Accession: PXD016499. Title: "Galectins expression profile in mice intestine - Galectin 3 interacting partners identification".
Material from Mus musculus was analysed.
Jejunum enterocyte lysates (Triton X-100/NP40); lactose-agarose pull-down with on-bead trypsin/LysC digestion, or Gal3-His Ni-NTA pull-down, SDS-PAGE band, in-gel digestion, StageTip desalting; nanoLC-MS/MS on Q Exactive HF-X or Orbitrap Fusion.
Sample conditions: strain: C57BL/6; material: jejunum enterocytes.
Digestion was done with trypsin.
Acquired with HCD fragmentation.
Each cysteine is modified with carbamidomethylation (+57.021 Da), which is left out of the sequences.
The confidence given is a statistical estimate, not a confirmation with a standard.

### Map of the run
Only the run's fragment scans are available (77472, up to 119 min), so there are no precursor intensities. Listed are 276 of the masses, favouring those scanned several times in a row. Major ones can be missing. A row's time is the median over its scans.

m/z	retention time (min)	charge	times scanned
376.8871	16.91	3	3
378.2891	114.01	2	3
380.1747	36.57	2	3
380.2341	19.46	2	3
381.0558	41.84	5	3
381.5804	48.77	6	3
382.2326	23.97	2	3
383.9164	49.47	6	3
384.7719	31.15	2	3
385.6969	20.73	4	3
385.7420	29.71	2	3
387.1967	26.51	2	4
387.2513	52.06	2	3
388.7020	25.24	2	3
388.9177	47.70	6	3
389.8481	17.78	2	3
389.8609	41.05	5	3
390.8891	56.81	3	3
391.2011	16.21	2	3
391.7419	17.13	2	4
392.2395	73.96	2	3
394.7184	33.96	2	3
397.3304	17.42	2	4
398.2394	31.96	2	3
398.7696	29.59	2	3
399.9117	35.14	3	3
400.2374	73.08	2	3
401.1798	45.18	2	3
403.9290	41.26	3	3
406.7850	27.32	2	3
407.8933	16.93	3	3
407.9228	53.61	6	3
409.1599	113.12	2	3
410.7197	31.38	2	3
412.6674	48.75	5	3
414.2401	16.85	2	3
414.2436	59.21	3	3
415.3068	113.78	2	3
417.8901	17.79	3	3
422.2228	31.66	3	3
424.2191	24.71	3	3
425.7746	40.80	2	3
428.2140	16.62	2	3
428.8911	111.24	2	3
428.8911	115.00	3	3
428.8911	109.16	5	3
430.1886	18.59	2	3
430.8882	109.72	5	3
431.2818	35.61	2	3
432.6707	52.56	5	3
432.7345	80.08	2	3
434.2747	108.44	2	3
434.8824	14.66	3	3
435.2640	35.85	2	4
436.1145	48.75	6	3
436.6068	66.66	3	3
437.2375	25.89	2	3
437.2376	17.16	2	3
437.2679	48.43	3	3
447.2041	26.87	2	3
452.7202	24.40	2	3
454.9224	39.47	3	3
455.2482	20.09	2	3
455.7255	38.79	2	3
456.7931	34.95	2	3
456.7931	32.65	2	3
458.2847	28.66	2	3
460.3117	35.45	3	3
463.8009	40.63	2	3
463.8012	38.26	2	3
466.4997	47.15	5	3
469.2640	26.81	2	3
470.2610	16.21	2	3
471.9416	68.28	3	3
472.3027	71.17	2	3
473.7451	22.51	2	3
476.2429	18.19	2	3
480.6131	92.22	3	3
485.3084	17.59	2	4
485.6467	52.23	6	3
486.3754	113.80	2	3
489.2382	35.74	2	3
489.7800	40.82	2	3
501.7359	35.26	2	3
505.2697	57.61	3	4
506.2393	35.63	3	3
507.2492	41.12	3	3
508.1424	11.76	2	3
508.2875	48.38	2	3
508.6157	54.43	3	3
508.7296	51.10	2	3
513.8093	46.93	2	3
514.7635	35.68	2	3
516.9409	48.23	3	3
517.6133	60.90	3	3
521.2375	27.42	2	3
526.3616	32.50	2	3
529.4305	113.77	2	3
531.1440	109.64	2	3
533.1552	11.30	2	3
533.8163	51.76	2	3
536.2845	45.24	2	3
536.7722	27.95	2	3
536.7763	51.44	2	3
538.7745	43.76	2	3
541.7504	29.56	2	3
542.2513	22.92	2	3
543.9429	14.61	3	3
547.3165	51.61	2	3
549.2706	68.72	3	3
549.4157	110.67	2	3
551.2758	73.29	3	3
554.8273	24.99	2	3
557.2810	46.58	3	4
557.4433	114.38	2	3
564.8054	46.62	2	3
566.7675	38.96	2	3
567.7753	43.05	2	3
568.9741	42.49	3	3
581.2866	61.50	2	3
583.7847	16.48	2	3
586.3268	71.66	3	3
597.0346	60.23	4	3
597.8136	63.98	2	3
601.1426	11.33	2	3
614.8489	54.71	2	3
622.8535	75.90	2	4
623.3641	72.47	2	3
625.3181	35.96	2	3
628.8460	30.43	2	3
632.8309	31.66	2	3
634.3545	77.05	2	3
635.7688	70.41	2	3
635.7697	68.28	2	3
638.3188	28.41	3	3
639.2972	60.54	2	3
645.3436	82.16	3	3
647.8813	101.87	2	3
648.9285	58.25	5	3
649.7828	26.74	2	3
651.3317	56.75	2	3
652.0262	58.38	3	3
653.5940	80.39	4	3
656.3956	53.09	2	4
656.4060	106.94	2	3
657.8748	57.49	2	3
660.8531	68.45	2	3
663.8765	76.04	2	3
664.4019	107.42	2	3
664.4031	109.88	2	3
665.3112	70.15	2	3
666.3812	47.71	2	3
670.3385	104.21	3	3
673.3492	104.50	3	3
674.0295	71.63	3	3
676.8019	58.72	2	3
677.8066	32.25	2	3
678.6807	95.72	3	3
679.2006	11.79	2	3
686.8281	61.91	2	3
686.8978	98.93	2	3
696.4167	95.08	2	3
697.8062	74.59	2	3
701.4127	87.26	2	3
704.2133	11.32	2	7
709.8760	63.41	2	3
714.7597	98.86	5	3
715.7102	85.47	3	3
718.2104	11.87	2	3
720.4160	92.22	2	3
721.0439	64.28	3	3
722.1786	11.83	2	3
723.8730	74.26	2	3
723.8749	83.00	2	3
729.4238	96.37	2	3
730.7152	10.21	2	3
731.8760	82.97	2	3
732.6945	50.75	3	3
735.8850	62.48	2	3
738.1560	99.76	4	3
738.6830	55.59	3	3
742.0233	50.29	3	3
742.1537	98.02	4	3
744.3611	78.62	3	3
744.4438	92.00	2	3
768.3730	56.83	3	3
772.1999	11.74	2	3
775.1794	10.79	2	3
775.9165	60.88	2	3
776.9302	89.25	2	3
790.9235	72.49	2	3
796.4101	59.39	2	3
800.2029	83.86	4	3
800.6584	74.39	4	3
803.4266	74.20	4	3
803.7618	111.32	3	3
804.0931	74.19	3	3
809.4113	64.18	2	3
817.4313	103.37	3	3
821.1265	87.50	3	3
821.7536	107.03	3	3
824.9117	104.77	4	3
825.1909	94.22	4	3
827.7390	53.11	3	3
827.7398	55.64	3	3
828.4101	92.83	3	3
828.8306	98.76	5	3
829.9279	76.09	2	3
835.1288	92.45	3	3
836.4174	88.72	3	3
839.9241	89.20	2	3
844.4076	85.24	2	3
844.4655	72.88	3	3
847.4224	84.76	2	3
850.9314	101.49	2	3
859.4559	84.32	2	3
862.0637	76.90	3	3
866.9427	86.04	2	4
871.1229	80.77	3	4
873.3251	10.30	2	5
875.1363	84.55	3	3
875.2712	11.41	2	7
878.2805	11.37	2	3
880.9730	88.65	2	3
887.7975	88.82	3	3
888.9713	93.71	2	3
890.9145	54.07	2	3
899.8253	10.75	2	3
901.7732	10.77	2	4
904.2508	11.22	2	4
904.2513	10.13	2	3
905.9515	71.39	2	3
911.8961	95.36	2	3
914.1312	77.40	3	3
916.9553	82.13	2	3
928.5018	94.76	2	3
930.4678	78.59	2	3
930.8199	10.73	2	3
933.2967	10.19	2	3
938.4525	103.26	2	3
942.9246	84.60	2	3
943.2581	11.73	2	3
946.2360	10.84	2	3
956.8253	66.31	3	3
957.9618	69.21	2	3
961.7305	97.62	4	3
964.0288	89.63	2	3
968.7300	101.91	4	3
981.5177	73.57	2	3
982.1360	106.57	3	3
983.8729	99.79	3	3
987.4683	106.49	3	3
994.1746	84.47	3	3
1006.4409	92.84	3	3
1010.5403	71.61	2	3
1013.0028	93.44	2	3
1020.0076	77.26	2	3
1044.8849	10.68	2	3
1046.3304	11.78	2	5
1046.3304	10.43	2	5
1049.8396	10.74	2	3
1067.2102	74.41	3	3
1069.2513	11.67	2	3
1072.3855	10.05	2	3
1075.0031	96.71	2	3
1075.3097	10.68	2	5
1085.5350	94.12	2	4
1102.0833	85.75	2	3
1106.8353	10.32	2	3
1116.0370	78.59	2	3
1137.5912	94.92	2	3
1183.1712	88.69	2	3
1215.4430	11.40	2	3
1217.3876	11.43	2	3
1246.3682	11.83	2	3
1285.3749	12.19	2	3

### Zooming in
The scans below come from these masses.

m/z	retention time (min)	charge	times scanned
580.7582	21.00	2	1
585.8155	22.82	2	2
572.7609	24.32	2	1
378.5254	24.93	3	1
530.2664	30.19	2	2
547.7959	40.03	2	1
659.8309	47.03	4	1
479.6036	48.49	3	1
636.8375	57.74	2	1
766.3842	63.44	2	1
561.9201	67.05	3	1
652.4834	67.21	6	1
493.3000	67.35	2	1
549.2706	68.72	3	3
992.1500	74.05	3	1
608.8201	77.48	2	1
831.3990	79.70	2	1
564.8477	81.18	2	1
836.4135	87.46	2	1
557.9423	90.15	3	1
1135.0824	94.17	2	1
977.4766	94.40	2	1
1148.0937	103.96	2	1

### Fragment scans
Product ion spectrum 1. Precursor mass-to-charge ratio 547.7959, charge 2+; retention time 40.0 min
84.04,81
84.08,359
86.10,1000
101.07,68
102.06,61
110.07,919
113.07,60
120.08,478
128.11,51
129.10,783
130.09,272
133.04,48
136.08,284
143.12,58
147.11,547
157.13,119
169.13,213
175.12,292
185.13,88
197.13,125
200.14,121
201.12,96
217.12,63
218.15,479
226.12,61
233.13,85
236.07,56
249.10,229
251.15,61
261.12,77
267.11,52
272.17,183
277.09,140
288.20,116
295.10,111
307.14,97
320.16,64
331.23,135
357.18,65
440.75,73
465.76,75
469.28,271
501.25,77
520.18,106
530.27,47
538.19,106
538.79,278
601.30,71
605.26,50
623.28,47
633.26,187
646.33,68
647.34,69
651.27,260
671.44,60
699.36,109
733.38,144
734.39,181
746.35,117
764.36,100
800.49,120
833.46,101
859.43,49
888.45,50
Best match: (ac)-DHENIIIAK
Confidence: good, 90%
Could also be: n/a
Explained peaks:
  86.10 L/I immonium
  110.07 H immonium
  129.10 y1-H2O
  147.11 y1
  218.15 y2
  84.08 K-NH3 immonium
  538.79 precursor-H2O++
  130.09 y1-NH3
  469.28 y8++
  651.27 b5
  633.26 b5-H2O
  277.09 b2-H2O
  331.23 y3
  200.14 y2-H2O
  800.49 y7
  157.13 internal IA-CO
  746.35 b6-H2O
  295.10 b2
  520.18 b4-H2O
  538.19 b4
  764.36 b6
  201.12 y2-NH3
  185.13 internal IA
  84.04 E-H2O immonium
  357.18 internal ENI
  102.06 E immonium
  671.44 y6
  267.11 a2
  859.43 b7-H2O
  623.28 a5

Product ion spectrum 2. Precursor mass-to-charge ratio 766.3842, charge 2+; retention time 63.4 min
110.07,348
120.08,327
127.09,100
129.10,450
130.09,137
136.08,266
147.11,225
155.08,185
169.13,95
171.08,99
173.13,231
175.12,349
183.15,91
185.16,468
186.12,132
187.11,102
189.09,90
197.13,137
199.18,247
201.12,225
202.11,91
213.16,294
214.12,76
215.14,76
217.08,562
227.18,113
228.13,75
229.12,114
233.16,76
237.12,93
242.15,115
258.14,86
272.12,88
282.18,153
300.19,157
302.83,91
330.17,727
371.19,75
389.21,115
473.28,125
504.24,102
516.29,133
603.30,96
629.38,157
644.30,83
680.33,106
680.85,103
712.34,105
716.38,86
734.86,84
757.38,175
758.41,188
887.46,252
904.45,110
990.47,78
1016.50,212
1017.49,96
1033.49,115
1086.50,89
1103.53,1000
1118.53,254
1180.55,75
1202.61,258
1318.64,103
Best match: TDLVSEEELNNLR
Confidence: firm, 99%
Could also be: n/a
Explained peaks:
  1103.53 y9
  330.17 b3
  217.08 b2
  175.12 y1
  1202.61 y10
  887.46 y7
  1016.50 y8
  758.41 y6
  757.38 precursor-H2O++
  300.19 internal LVS
  629.38 y5
  282.18 internal LVS-H2O
  516.29 y4
  189.09 a2
  1086.50 y9-NH3

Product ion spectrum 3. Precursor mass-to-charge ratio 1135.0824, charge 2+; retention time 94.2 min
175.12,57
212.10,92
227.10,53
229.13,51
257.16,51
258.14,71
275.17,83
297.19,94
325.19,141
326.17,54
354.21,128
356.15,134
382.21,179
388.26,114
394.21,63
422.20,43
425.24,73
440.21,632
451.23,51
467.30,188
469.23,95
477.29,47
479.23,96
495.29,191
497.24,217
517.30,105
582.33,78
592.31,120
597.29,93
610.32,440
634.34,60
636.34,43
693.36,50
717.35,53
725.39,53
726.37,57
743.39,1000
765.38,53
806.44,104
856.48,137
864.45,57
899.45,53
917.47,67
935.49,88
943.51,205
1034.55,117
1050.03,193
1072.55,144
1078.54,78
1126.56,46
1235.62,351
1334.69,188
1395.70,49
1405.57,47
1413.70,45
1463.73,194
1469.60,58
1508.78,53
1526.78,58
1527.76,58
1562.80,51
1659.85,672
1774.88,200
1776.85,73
Best match: LGPGGLDPVEVYESLPEELQK
Confidence: firm, 99%
Could also be: n/a
Explained peaks:
  743.39 y6
  1659.85 y14
  440.21 internal PGGLD
  610.32 b7
  1235.62 y10
  943.51 y8
  1774.88 y15
  1463.73 y12
  1050.03 y19++
  495.29 b6
  467.30 a6
  1334.69 y11
  382.21 b5
  1072.55 y9
  325.19 b4
  856.48 y7
  356.15 internal PEE
  354.21 a5
  592.31 b7-H2O
  1034.55 b11
  388.26 y3
  517.30 y4
  806.44 b9
  469.23 internal LPEE
  297.19 a4
  597.29 internal PEELQ
  212.10 internal GPG
  935.49 b10
  275.17 y2
  582.33 a7
  1078.54 y20++
  425.24 internal LDPV
  258.14 y2-NH3
  917.47 b10-H2O
  1526.78 b15
  726.37 y6-NH3
  326.17 internal LDP
  717.35 internal PVEVYE
  1508.78 b15-H2O
  725.39 y6-H2O
  227.10 internal PE
  257.16 y2-H2O
  1562.80 y13
  1126.56 precursor-NH3++
  1413.70 b14

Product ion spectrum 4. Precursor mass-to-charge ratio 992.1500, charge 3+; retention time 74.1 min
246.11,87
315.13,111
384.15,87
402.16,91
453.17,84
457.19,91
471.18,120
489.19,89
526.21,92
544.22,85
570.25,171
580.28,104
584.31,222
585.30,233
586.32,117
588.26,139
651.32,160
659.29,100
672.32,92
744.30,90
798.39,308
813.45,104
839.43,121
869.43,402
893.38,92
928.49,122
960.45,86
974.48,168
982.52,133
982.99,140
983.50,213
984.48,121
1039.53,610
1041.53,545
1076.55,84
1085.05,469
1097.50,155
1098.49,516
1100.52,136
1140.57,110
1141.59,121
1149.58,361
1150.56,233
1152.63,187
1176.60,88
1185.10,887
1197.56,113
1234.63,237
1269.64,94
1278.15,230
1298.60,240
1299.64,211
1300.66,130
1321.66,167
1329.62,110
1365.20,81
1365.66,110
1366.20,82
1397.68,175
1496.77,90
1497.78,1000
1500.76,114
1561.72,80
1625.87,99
Best match: TGSSSSVAESPETEKPTFLGLAFANQYR
Confidence: firm, 99%
Could also be: n/a
Explained peaks:
  1497.78 y13
  1185.10 y21++
  1039.53 y9
  1041.53 y18++
  1085.05 y19++
  869.43 y7
  1149.58 y20++
  798.39 y6
  1234.63 y22++
  1278.15 y23++
  1152.63 y10
  1321.66 y24++
  651.32 y5
  588.26 b7-H2O
  982.52 y8
  928.49 y16++
  315.13 b4-H2O
  1140.57 y20-H2O++
  580.28 y4
  813.45 y14++
  659.29 b8-H2O
  1625.87 y14
  1269.64 y23-NH3++
  893.38 b10
  457.19 internal PETE
  402.16 b5-H2O
  489.19 b6-H2O
  1176.60 y21-NH3++
  246.11 b3
  1076.55 y19-NH3++

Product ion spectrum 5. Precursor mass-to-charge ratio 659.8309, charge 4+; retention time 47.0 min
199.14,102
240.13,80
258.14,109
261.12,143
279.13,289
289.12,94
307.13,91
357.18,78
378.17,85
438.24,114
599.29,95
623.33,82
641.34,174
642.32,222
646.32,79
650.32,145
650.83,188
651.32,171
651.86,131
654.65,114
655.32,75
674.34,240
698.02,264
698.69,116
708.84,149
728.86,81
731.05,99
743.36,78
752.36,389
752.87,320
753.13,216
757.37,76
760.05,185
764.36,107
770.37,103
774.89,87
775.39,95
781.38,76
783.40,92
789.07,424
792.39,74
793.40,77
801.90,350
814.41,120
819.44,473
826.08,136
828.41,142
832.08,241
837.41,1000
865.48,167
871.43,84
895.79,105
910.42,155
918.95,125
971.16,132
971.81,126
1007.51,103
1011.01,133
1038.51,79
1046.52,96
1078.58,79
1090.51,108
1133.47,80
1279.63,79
Best match: AAESSVAPSREELLGTKEVEDYQK
Confidence: good, 90%
Could also be: n/a
Explained peaks:
  789.07 y21+++
  698.02 y18+++
  832.08 y22+++
  674.34 y17+++
  760.05 y20+++
  910.42 y7
  1011.01 y17++
  438.24 y3
  258.14 y2-NH3
  731.05 y19+++
  1046.52 y18++
  646.32 y11-H2O++
  1038.51 y8
  781.38 y6

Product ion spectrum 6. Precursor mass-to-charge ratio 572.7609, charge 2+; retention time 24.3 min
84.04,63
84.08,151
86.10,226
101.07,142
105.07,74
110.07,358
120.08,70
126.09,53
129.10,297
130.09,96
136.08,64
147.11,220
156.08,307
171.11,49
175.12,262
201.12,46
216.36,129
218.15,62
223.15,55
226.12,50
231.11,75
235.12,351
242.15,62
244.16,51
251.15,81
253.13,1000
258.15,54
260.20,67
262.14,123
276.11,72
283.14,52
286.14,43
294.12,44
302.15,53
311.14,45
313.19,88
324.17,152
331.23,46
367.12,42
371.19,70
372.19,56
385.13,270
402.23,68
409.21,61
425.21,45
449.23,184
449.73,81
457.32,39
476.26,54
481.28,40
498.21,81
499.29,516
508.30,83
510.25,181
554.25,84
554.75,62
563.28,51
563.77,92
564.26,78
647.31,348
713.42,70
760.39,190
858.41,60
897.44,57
Best match: SCHLHGFMR
Confidence: firm, 99%
Could also be: n/a
Explained peaks:
  110.07 H immonium
  647.31 y5
  385.13 b3
  175.12 y1
  86.10 L/I immonium
  760.39 y6
  449.23 y7++
  510.25 y4
  498.21 b4
  120.08 F immonium
  897.44 y7
  372.19 y6-NH3++
  367.12 b3-H2O

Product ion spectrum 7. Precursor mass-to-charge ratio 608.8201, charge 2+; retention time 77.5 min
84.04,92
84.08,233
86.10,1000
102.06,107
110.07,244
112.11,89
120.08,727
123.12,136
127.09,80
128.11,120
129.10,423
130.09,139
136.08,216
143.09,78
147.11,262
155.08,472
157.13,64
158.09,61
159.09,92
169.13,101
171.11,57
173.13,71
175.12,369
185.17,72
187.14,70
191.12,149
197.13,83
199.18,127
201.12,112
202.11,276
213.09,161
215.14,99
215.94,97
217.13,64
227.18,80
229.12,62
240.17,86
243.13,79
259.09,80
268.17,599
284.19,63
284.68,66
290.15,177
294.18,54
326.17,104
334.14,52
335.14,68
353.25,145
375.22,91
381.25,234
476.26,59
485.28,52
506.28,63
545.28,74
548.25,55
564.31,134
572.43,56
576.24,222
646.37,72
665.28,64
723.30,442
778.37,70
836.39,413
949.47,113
Best match: (+26)-AGLILFGNDDR
Confidence: good, 85%
Could also be: n/a
Explained peaks:
  86.10 L/I immonium
  120.08 F immonium
  268.17 b3
  155.08 b2
  723.30 y6
  836.39 y7
  175.12 y1
  381.25 b4
  576.24 y5
  290.15 y2
  353.25 a4
  199.18 internal LI-CO
  949.47 y8
  240.17 a3
  227.18 internal LI
  127.09 a2
  158.09 y1-NH3
  171.11 internal GL

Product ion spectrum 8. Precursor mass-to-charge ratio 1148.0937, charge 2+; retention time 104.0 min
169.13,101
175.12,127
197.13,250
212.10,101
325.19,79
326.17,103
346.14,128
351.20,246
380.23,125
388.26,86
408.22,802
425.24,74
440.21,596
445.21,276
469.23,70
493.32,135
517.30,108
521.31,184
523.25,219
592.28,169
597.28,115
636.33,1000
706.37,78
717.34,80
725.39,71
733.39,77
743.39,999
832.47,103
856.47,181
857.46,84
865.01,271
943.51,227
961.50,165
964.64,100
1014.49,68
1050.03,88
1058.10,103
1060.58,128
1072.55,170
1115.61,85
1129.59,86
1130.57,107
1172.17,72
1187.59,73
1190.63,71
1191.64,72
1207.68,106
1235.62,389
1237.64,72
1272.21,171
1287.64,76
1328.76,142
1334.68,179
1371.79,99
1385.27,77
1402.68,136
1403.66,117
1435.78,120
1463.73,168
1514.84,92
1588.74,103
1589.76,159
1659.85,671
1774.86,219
Against scan 3, this peptide measures about 26.02 Da heavier. Shared peaks include scan 3's y8, y9, y10, y11, y12, y14, y15 and y19++. Shifted by that mass: scan 3's b4 to 351.20, b5 to 408.22, b6 to 521.31, b7 to 636.33, b10 to 961.50.
Best match: (+26)-LGPGGLDPVEVYESLPEELQK
Confidence: good, 90%
Could also be: n/a
Explained peaks:
  636.33 b7
  743.39 y6
  408.22 b5
  1659.85 y14
  440.21 internal PGGLD
  1235.62 y10
  197.13 b2
  351.20 b4
  943.51 y8
  1774.86 y15
  521.31 b6
  856.47 y7
  1334.68 y11
  1072.55 y9
  1463.73 y12
  961.50 b10
  493.32 a6
  380.23 a5
  597.28 internal PEELQ
  517.30 y4
  326.17 internal LDP
  212.10 internal GPG
  169.13 a2
  1050.03 y19++
  388.26 y3
  717.34 internal PVEVYE
  325.19 internal PGGL
  733.39 b8
  425.24 internal LDPV
  725.39 y6-H2O

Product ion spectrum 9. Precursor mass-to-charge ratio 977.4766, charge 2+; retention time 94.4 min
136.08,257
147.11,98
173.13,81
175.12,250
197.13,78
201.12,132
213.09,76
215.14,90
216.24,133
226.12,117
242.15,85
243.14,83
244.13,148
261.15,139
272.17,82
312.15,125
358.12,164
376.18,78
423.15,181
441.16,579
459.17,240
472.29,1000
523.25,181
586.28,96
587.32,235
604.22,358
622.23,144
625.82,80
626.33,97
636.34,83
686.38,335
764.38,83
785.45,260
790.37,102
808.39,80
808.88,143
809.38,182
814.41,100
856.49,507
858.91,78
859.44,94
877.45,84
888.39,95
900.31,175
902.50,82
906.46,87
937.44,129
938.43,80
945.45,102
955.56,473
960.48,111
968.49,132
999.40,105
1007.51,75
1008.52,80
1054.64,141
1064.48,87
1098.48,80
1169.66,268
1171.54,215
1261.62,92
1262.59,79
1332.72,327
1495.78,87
Best match: (ac)-EGETYYDVVAVVDPVTR
Confidence: good, 90%
Could also be: n/a
Explained peaks:
  472.29 y4
  441.16 b4-H2O
  856.49 y8
  955.56 y9
  604.22 b5-H2O
  686.38 y6
  1332.72 y12
  1169.66 y11
  785.45 y7
  136.08 Y immonium
  175.12 y1
  459.17 b4
  587.32 y5
  900.31 b7
  358.12 b3
  622.23 b5
  1054.64 y10
  201.12 internal VT
  312.15 internal VDP
  999.40 b8
  1495.78 y13
  173.13 internal VT-CO
  1098.48 b9
  197.13 internal PV
  213.09 internal DP

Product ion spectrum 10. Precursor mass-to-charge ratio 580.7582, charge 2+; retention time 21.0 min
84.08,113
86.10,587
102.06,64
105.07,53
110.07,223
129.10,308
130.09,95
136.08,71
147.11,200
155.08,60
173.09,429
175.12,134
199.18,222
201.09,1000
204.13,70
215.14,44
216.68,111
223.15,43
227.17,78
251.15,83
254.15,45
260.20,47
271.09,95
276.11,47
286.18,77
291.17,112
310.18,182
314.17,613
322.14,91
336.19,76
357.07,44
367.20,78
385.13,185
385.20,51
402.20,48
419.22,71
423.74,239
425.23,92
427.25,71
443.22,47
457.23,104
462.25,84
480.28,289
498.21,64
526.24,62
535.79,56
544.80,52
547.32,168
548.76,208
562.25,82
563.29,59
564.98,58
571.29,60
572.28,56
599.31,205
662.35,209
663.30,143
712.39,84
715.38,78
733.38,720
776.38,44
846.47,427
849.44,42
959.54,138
Against scan 6, the neutral mass is about 15.99 Da heavier. The peaks in common include scan 6's b3, b4 and y1. Shifted by that mass, divided by the ion's charge: scan 6's y4 to 526.24, y5 to 663.30, y6 to 776.38, y7++ to 457.23.
Best match: SCHLHGFM(ox)R
Confidence: firm, 99%
Could also be: n/a
Explained peaks:
  86.10 L/I immonium
  110.07 H immonium
  548.76 precursor-CH4SO++
  599.31 y5-CH4SO
  385.13 b3
  663.30 y5
  175.12 y1
  457.23 y7++
  425.23 y7-CH4SO++
  462.25 y4-CH4SO
  712.39 y6-CH4SO
  498.21 b4
  526.24 y4
  776.38 y6

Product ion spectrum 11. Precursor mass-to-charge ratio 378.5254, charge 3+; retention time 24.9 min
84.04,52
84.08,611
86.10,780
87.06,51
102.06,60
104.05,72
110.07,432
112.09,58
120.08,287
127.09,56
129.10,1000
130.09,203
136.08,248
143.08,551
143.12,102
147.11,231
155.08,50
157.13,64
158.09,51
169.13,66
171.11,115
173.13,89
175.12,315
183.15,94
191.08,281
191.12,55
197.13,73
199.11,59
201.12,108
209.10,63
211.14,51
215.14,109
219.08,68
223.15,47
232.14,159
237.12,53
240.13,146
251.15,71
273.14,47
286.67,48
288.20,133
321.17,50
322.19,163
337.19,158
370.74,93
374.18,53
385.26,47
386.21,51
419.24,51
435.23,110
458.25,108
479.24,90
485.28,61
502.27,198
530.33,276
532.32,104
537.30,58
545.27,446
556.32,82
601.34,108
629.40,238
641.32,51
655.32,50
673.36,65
Best match: SMLEKPTDGR
Confidence: firm, 99%
Could also be: n/a
Explained peaks:
  86.10 L/I immonium
  84.08 K-NH3 immonium
  545.27 y5
  175.12 y1
  191.08 a2
  502.27 internal MLEK
  232.14 y2
  337.19 y6++
  458.25 y8++
  104.05 M immonium
  219.08 b2
  673.36 y6
  102.06 E immonium
  112.09 R-NH3 immonium
  84.04 E-H2O immonium
  158.09 y1-NH3
  273.14 y5++

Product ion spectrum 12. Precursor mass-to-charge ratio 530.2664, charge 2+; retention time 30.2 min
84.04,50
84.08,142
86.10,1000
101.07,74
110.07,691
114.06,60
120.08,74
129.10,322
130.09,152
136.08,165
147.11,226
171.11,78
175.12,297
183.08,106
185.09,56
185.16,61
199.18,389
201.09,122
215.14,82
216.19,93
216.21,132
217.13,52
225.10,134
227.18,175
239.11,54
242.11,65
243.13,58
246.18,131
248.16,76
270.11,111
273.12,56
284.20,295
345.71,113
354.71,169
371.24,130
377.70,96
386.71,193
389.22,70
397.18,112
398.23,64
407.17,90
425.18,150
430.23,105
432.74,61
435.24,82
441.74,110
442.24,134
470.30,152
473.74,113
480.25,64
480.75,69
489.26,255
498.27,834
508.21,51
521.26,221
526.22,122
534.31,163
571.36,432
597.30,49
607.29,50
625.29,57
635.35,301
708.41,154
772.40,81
Best match: (ac)-ASSHTVLM(ox)R
Confidence: firm, 99%
Could also be: n/a
Explained peaks:
  86.10 L/I immonium
  498.27 precursor-CH4SO++
  110.07 H immonium
  571.36 y5-CH4SO
  635.35 y5
  175.12 y1
  521.26 precursor-H2O++
  386.71 y6++
  354.71 y6-CH4SO++
  534.31 y4
  708.41 y6-CH4SO
  470.30 y4-CH4SO
  425.18 b4
  225.10 internal SH
  371.24 y3-CH4SO
  526.22 b5
  201.09 b2
  473.74 y8++
  397.18 a4
  270.11 b3-H2O
  441.74 y8-CH4SO++
  183.08 b2-H2O
  430.23 y7++
  377.70 y6-H2O++
  407.17 b4-H2O
  435.24 y3
  772.40 y6
  398.23 y7-CH4SO++
  114.06 b1
  625.29 b6
  239.11 internal HT
  508.21 b5-H2O
  607.29 b6-H2O
  597.30 a6

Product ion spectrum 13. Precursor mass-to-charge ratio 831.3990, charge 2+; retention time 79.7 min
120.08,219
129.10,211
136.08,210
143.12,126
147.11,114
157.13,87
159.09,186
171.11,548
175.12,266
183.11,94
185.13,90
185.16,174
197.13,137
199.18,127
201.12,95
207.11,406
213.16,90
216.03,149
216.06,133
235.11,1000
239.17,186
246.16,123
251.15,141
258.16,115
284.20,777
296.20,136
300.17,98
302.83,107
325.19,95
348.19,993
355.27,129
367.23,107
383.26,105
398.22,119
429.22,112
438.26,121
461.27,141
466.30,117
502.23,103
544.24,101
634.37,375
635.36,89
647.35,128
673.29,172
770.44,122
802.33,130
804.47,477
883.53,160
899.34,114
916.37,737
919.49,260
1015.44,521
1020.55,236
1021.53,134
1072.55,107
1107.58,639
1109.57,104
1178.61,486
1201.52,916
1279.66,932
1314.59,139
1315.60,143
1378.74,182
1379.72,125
Best match: SFLIWVNEEDH(ox)TR
Confidence: fair, 75%
Could also be: n/a
Explained peaks:
  235.11 b2
  348.19 b3
  1201.52 y9
  916.37 y7
  1015.44 y8
  207.11 a2
  175.12 y1
  120.08 F immonium
  159.09 W immonium
  673.29 y5
  1315.60 y10 13C
  461.27 b4
  1314.59 y10
  802.33 y6
  647.35 b5
  258.16 y2-H2O
  899.34 y7-NH3
  429.22 y3
  544.24 y4
  300.17 internal IW

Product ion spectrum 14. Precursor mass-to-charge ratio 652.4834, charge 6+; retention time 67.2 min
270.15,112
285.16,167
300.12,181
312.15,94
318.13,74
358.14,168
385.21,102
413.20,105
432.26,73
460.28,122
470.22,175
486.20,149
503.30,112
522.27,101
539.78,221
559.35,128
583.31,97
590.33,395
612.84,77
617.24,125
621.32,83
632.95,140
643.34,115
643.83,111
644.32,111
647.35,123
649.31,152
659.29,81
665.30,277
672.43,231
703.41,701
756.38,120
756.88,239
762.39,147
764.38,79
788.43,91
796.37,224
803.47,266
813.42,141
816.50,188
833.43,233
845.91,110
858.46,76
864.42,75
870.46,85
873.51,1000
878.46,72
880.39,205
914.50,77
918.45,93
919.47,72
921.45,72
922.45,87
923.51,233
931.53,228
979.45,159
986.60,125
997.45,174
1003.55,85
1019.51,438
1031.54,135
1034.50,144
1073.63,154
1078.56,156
Best match: M(ox)EIVDHALHALTDEVIIPHSGWEREPNEDCKPR
Confidence: tentative, 60%
Could also be: n/a
Explained peaks:
  665.30 y16+++
  796.37 b14++
  880.39 y14++
  997.45 y16++
  632.95 y15+++
  845.91 b15++
Probably co-isolated: GVIDMGNSLIER (2+, m/z 652.34): b4 385.21, y7 788.43, y8 919.47, y9 1034.50

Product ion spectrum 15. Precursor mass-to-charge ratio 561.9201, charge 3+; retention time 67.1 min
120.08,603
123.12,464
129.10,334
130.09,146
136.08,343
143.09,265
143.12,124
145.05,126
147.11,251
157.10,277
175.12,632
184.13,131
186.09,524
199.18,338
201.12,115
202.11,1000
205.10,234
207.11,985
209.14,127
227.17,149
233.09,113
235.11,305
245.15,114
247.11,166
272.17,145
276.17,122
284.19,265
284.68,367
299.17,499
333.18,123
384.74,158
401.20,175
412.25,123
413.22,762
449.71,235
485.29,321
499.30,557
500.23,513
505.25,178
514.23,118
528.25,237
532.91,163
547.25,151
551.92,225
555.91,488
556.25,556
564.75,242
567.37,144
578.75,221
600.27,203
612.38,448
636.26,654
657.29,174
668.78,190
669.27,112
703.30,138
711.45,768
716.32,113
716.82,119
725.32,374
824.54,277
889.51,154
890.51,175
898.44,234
Best match: SFLIWVNEEDHTR + a calcium ion in place of two protons (+37.947 Da) (site open)
Confidence: good, 90%
Could also be: n/a
Explained peaks:
  207.11 y3++
  413.22 y3
  175.12 y1
  120.08 F immonium
  556.25 precursor-NH3+++
  555.91 precursor-H2O+++
  725.32 y11++
  235.11 b2
  528.25 y4
  668.78 y10++
  657.29 y5
  532.91 y12+++
  276.17 y2
  716.82 y11-NH3++
  716.32 y11-H2O++

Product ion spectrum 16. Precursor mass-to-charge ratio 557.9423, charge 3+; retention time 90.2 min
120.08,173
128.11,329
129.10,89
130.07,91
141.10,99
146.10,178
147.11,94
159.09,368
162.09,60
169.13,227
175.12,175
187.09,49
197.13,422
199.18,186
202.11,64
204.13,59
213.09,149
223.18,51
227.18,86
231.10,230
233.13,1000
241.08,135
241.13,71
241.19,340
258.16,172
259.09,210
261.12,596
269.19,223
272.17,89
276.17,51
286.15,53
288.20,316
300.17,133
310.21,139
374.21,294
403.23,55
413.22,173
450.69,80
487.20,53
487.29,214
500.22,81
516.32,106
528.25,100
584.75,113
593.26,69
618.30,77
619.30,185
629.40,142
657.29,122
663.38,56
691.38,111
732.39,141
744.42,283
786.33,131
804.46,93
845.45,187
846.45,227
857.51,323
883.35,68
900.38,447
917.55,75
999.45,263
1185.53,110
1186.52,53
Against scan 15, this peptide measures about 11.93 Da lighter. The peaks in common include that scan's y1, y2, y3, y4 and y5.
Best match: (+26)-SFLIWVNEEDHTR
Confidence: good, 85%
Could also be: n/a
Explained peaks:
  233.13 a2
  261.12 b2
  900.38 y7
  159.09 W immonium
  374.21 b3
  999.45 y8
  231.10 internal EE-CO
  487.29 b4
  259.09 internal EE
  199.18 internal LI-CO
  175.12 y1
  413.22 y3
  120.08 F immonium
  258.16 internal WV-CO
  241.08 internal EE-H2O
  300.17 internal IW
  786.33 y6
  657.29 y5
  584.75 y9-NH3++
  1185.53 y9
  528.25 y4
  272.17 internal IW-CO
  227.18 internal LI
  450.69 y7++
  593.26 y9++
  883.35 y7-NH3
  286.15 internal WV
  276.17 y2

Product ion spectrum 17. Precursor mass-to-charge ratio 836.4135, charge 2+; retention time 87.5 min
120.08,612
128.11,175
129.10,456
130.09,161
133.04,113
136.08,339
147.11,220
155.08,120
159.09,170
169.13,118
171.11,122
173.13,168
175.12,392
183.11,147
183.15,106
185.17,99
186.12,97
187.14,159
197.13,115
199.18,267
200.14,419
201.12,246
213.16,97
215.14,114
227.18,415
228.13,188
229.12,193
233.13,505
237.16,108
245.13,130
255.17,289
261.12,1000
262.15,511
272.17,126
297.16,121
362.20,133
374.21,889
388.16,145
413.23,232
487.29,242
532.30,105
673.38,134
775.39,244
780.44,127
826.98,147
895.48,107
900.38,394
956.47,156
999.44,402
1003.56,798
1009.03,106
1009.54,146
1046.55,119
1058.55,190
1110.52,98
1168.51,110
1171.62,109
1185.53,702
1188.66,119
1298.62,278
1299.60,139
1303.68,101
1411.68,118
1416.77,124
Same neutral mass as scan 16, in a different charge state, but 3 min earlier. Shared peaks include scan 16's b2, b3, b4, y1, y3, y7, y8 and y9.
Best match: (+26)-SFLIWVNEEDHTR
Confidence: fair, 65%
Could also be: n/a
Explained peaks:
  261.12 b2
  374.21 b3
  1185.53 y9
  120.08 F immonium
  233.13 a2
  227.18 internal LI
  999.44 y8
  900.38 y7
  175.12 y1
  1298.62 y10
  199.18 internal LI-CO
  487.29 b4
  413.23 y3
  159.09 W immonium
  673.38 b5
  1411.68 y11
  1168.51 y9-NH3

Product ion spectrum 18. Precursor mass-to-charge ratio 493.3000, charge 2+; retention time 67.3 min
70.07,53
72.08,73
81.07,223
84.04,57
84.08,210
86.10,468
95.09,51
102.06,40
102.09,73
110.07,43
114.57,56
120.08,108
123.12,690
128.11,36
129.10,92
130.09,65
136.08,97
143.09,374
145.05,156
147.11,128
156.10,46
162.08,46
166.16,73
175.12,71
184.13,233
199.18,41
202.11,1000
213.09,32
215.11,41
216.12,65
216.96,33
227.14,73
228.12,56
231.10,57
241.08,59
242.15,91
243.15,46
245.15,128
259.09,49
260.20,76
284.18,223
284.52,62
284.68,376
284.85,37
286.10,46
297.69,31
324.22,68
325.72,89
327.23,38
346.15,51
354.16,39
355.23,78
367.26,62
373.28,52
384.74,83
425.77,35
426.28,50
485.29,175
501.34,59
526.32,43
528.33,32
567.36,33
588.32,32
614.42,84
Best match: EEILQILK
Confidence: firm, 99%
Could also be: n/a
Explained peaks:
  86.10 L/I immonium
  84.08 K-NH3 immonium
  147.11 y1
  129.10 y1-H2O
  614.42 y5
  260.20 y2
  130.09 y1-NH3
  501.34 y4
  241.08 b2-H2O
  231.10 a2
  84.04 E-H2O immonium
  373.28 y3
  259.09 b2
  102.06 a1
  354.16 b3-H2O

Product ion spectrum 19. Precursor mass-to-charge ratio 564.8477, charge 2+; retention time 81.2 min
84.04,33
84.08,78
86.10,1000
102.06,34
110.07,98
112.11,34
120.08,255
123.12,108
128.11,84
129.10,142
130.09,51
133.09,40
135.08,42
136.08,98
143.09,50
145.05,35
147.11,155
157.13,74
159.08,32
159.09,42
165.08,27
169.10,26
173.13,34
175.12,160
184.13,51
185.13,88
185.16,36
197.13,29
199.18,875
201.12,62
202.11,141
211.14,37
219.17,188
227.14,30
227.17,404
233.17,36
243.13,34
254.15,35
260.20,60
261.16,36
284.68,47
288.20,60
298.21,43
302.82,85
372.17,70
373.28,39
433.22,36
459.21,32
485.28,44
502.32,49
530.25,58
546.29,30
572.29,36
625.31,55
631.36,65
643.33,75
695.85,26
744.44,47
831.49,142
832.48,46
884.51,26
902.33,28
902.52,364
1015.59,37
Best match: LLASLEELIK
Confidence: firm, 99%
Could also be: n/a
Explained peaks:
  86.10 L/I immonium
  199.18 a2
  227.17 b2
  902.52 y8
  147.11 y1
  129.10 y1-H2O
  831.49 y7
  185.13 internal LA
  84.08 K-NH3 immonium
  157.13 internal LA-CO
  372.17 internal LEE
  631.36 y5
  201.12 internal SL
  260.20 y2
  130.09 y1-NH3
  502.32 y4
  744.44 y6
  298.21 b3
  373.28 y3
  1015.59 y9
  243.13 internal LE
  102.06 E immonium
  173.13 internal SL-CO
  84.04 E-H2O immonium
  459.21 internal SLEE
  159.08 internal AS
  884.51 y8-H2O

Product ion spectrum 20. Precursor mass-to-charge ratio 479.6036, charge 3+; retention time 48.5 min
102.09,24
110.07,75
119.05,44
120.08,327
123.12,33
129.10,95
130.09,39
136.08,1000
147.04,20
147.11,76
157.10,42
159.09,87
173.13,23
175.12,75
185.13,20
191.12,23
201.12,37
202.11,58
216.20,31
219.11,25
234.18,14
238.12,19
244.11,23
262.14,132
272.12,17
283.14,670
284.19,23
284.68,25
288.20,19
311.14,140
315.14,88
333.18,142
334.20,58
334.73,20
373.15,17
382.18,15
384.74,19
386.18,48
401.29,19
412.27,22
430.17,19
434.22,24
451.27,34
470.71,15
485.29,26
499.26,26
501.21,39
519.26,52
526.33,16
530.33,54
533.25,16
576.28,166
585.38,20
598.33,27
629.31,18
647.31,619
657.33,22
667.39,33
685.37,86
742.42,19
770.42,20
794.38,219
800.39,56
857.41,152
Best match: RNLN(deam)GTLHELLR
Confidence: fair, 65%
Could also be: RN(deam)LNGTLHELLR, speculative, 15%
The fragments leave the site open.
Explained peaks (top candidate):
  175.12 y1
  110.07 H immonium
  334.20 y5++
  530.33 y4
  667.39 y5
  499.26 b4
  657.33 b6
  770.42 b7
  742.42 a7
  401.29 y3
  288.20 y2

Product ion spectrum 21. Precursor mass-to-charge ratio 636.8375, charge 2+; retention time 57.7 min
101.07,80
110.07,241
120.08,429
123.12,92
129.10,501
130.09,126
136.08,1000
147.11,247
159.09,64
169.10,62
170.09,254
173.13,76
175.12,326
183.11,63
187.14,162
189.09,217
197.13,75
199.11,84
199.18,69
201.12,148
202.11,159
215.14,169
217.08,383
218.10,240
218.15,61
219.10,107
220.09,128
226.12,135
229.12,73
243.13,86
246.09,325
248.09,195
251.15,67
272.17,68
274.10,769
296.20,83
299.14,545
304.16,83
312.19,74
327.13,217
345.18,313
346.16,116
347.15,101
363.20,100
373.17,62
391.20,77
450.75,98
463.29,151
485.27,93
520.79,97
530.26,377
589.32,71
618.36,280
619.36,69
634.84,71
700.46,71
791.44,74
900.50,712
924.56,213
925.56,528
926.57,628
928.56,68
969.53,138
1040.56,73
Best match: SEGVPTILEEAK
Confidence: firm, 99%
Could also be: n/a
Explained peaks:
  274.10 b3
  900.50 y8
  129.10 y1-H2O
  217.08 b2
  345.18 a4
  147.11 y1
  189.09 a2
  201.12 y2-NH3
  130.09 y1-NH3
  450.75 y8++
  312.19 internal PTI
  589.32 y5
  373.17 b4
  218.15 y2

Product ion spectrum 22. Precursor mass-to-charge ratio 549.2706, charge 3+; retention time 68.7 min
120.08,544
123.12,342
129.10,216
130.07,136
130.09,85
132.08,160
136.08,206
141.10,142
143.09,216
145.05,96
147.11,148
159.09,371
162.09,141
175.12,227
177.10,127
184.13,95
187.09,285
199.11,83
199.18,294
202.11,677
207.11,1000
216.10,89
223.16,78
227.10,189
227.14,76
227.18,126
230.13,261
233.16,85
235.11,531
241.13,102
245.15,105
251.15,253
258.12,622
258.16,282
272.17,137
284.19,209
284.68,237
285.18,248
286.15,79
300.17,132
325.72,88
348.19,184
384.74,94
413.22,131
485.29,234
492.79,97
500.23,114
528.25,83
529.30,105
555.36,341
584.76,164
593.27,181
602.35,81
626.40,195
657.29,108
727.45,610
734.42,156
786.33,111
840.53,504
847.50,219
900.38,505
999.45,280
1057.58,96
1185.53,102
Compared with scan 16, this peptide measures about 26.02 Da lighter. Shared peaks include that scan's y3, y4, y5, y6, y7, y8, y9 and y9++. Moved by the same mass: scan 16's b2 to 235.11, b3 to 348.19.
Best match: SFLIWVNEEDHTR
Confidence: firm, 99%
Could also be: n/a
Explained peaks:
  207.11 y3++
  120.08 F immonium
  235.11 b2
  900.38 y7
  159.09 W immonium
  258.16 y2-H2O
  999.45 y8
  175.12 y1
  348.19 b3
  593.27 y9++
  584.76 y9-NH3++
  413.22 y3
  500.23 y8++
  786.33 y6
  657.29 y5
  1185.53 y9
  528.25 y4

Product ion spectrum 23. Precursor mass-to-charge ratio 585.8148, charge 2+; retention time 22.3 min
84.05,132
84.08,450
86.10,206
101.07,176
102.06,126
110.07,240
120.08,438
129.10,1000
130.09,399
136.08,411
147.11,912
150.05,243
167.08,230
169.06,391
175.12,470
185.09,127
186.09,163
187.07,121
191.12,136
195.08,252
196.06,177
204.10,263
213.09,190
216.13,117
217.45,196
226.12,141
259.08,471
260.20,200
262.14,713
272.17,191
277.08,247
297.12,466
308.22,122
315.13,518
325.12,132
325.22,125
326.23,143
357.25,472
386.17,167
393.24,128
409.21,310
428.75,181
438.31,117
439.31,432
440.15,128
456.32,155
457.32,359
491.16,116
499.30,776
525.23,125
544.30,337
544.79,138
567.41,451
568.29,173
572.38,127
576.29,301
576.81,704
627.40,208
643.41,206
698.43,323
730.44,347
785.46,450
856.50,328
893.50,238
Best match: (ac)-SGQASAKPNLR
Confidence: good, 85%
Could also be: n/a
Explained peaks:
  499.30 y4
  576.81 precursor-H2O++
  315.13 b3
  175.12 y1
  297.12 b3-H2O
  785.46 y7
  84.08 K-NH3 immonium
  169.06 b2-H2O
  856.50 y8
  698.43 y6
  627.40 y5
  86.10 L/I immonium
  428.75 y8++
  101.07 Q immonium
  386.17 b4
  84.05 Q-NH3 immonium
  393.24 y7++
  102.06 a1
  187.07 b2

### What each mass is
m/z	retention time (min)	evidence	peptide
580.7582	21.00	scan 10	SCHLHGFM(ox)R
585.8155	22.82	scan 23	(ac)-SGQASAKPNLR
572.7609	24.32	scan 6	SCHLHGFMR
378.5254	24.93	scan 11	SMLEKPTDGR
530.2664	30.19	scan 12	(ac)-ASSHTVLM(ox)R
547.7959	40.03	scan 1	(ac)-DHENIIIAK
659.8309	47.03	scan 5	AAESSVAPSREELLGTKEVEDYQK
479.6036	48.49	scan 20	RNLN(deam)GTLHELLR (uncertain)
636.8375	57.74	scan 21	SEGVPTILEEAK
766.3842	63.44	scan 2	TDLVSEEELNNLR
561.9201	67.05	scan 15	SFLIWVNEEDHTR plus a calcium ion in place of two protons (+37.947 Da), site not determined
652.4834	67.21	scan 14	M(ox)EIVDHALHALTDEVIIPHSGWEREPNEDCKPR (uncertain)
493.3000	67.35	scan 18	EEILQILK
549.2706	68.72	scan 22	SFLIWVNEEDHTR
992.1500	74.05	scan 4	TGSSSSVAESPETEKPTFLGLAFANQYR
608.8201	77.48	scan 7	(+26)-AGLILFGNDDR
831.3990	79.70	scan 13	SFLIWVNEEDH(ox)TR (uncertain)
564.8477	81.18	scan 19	LLASLEELIK
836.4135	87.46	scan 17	(+26)-SFLIWVNEEDHTR (uncertain)
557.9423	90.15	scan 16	(+26)-SFLIWVNEEDHTR
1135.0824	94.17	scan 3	LGPGGLDPVEVYESLPEELQK
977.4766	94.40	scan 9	(ac)-EGETYYDVVAVVDPVTR
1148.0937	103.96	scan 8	(+26)-LGPGGLDPVEVYESLPEELQK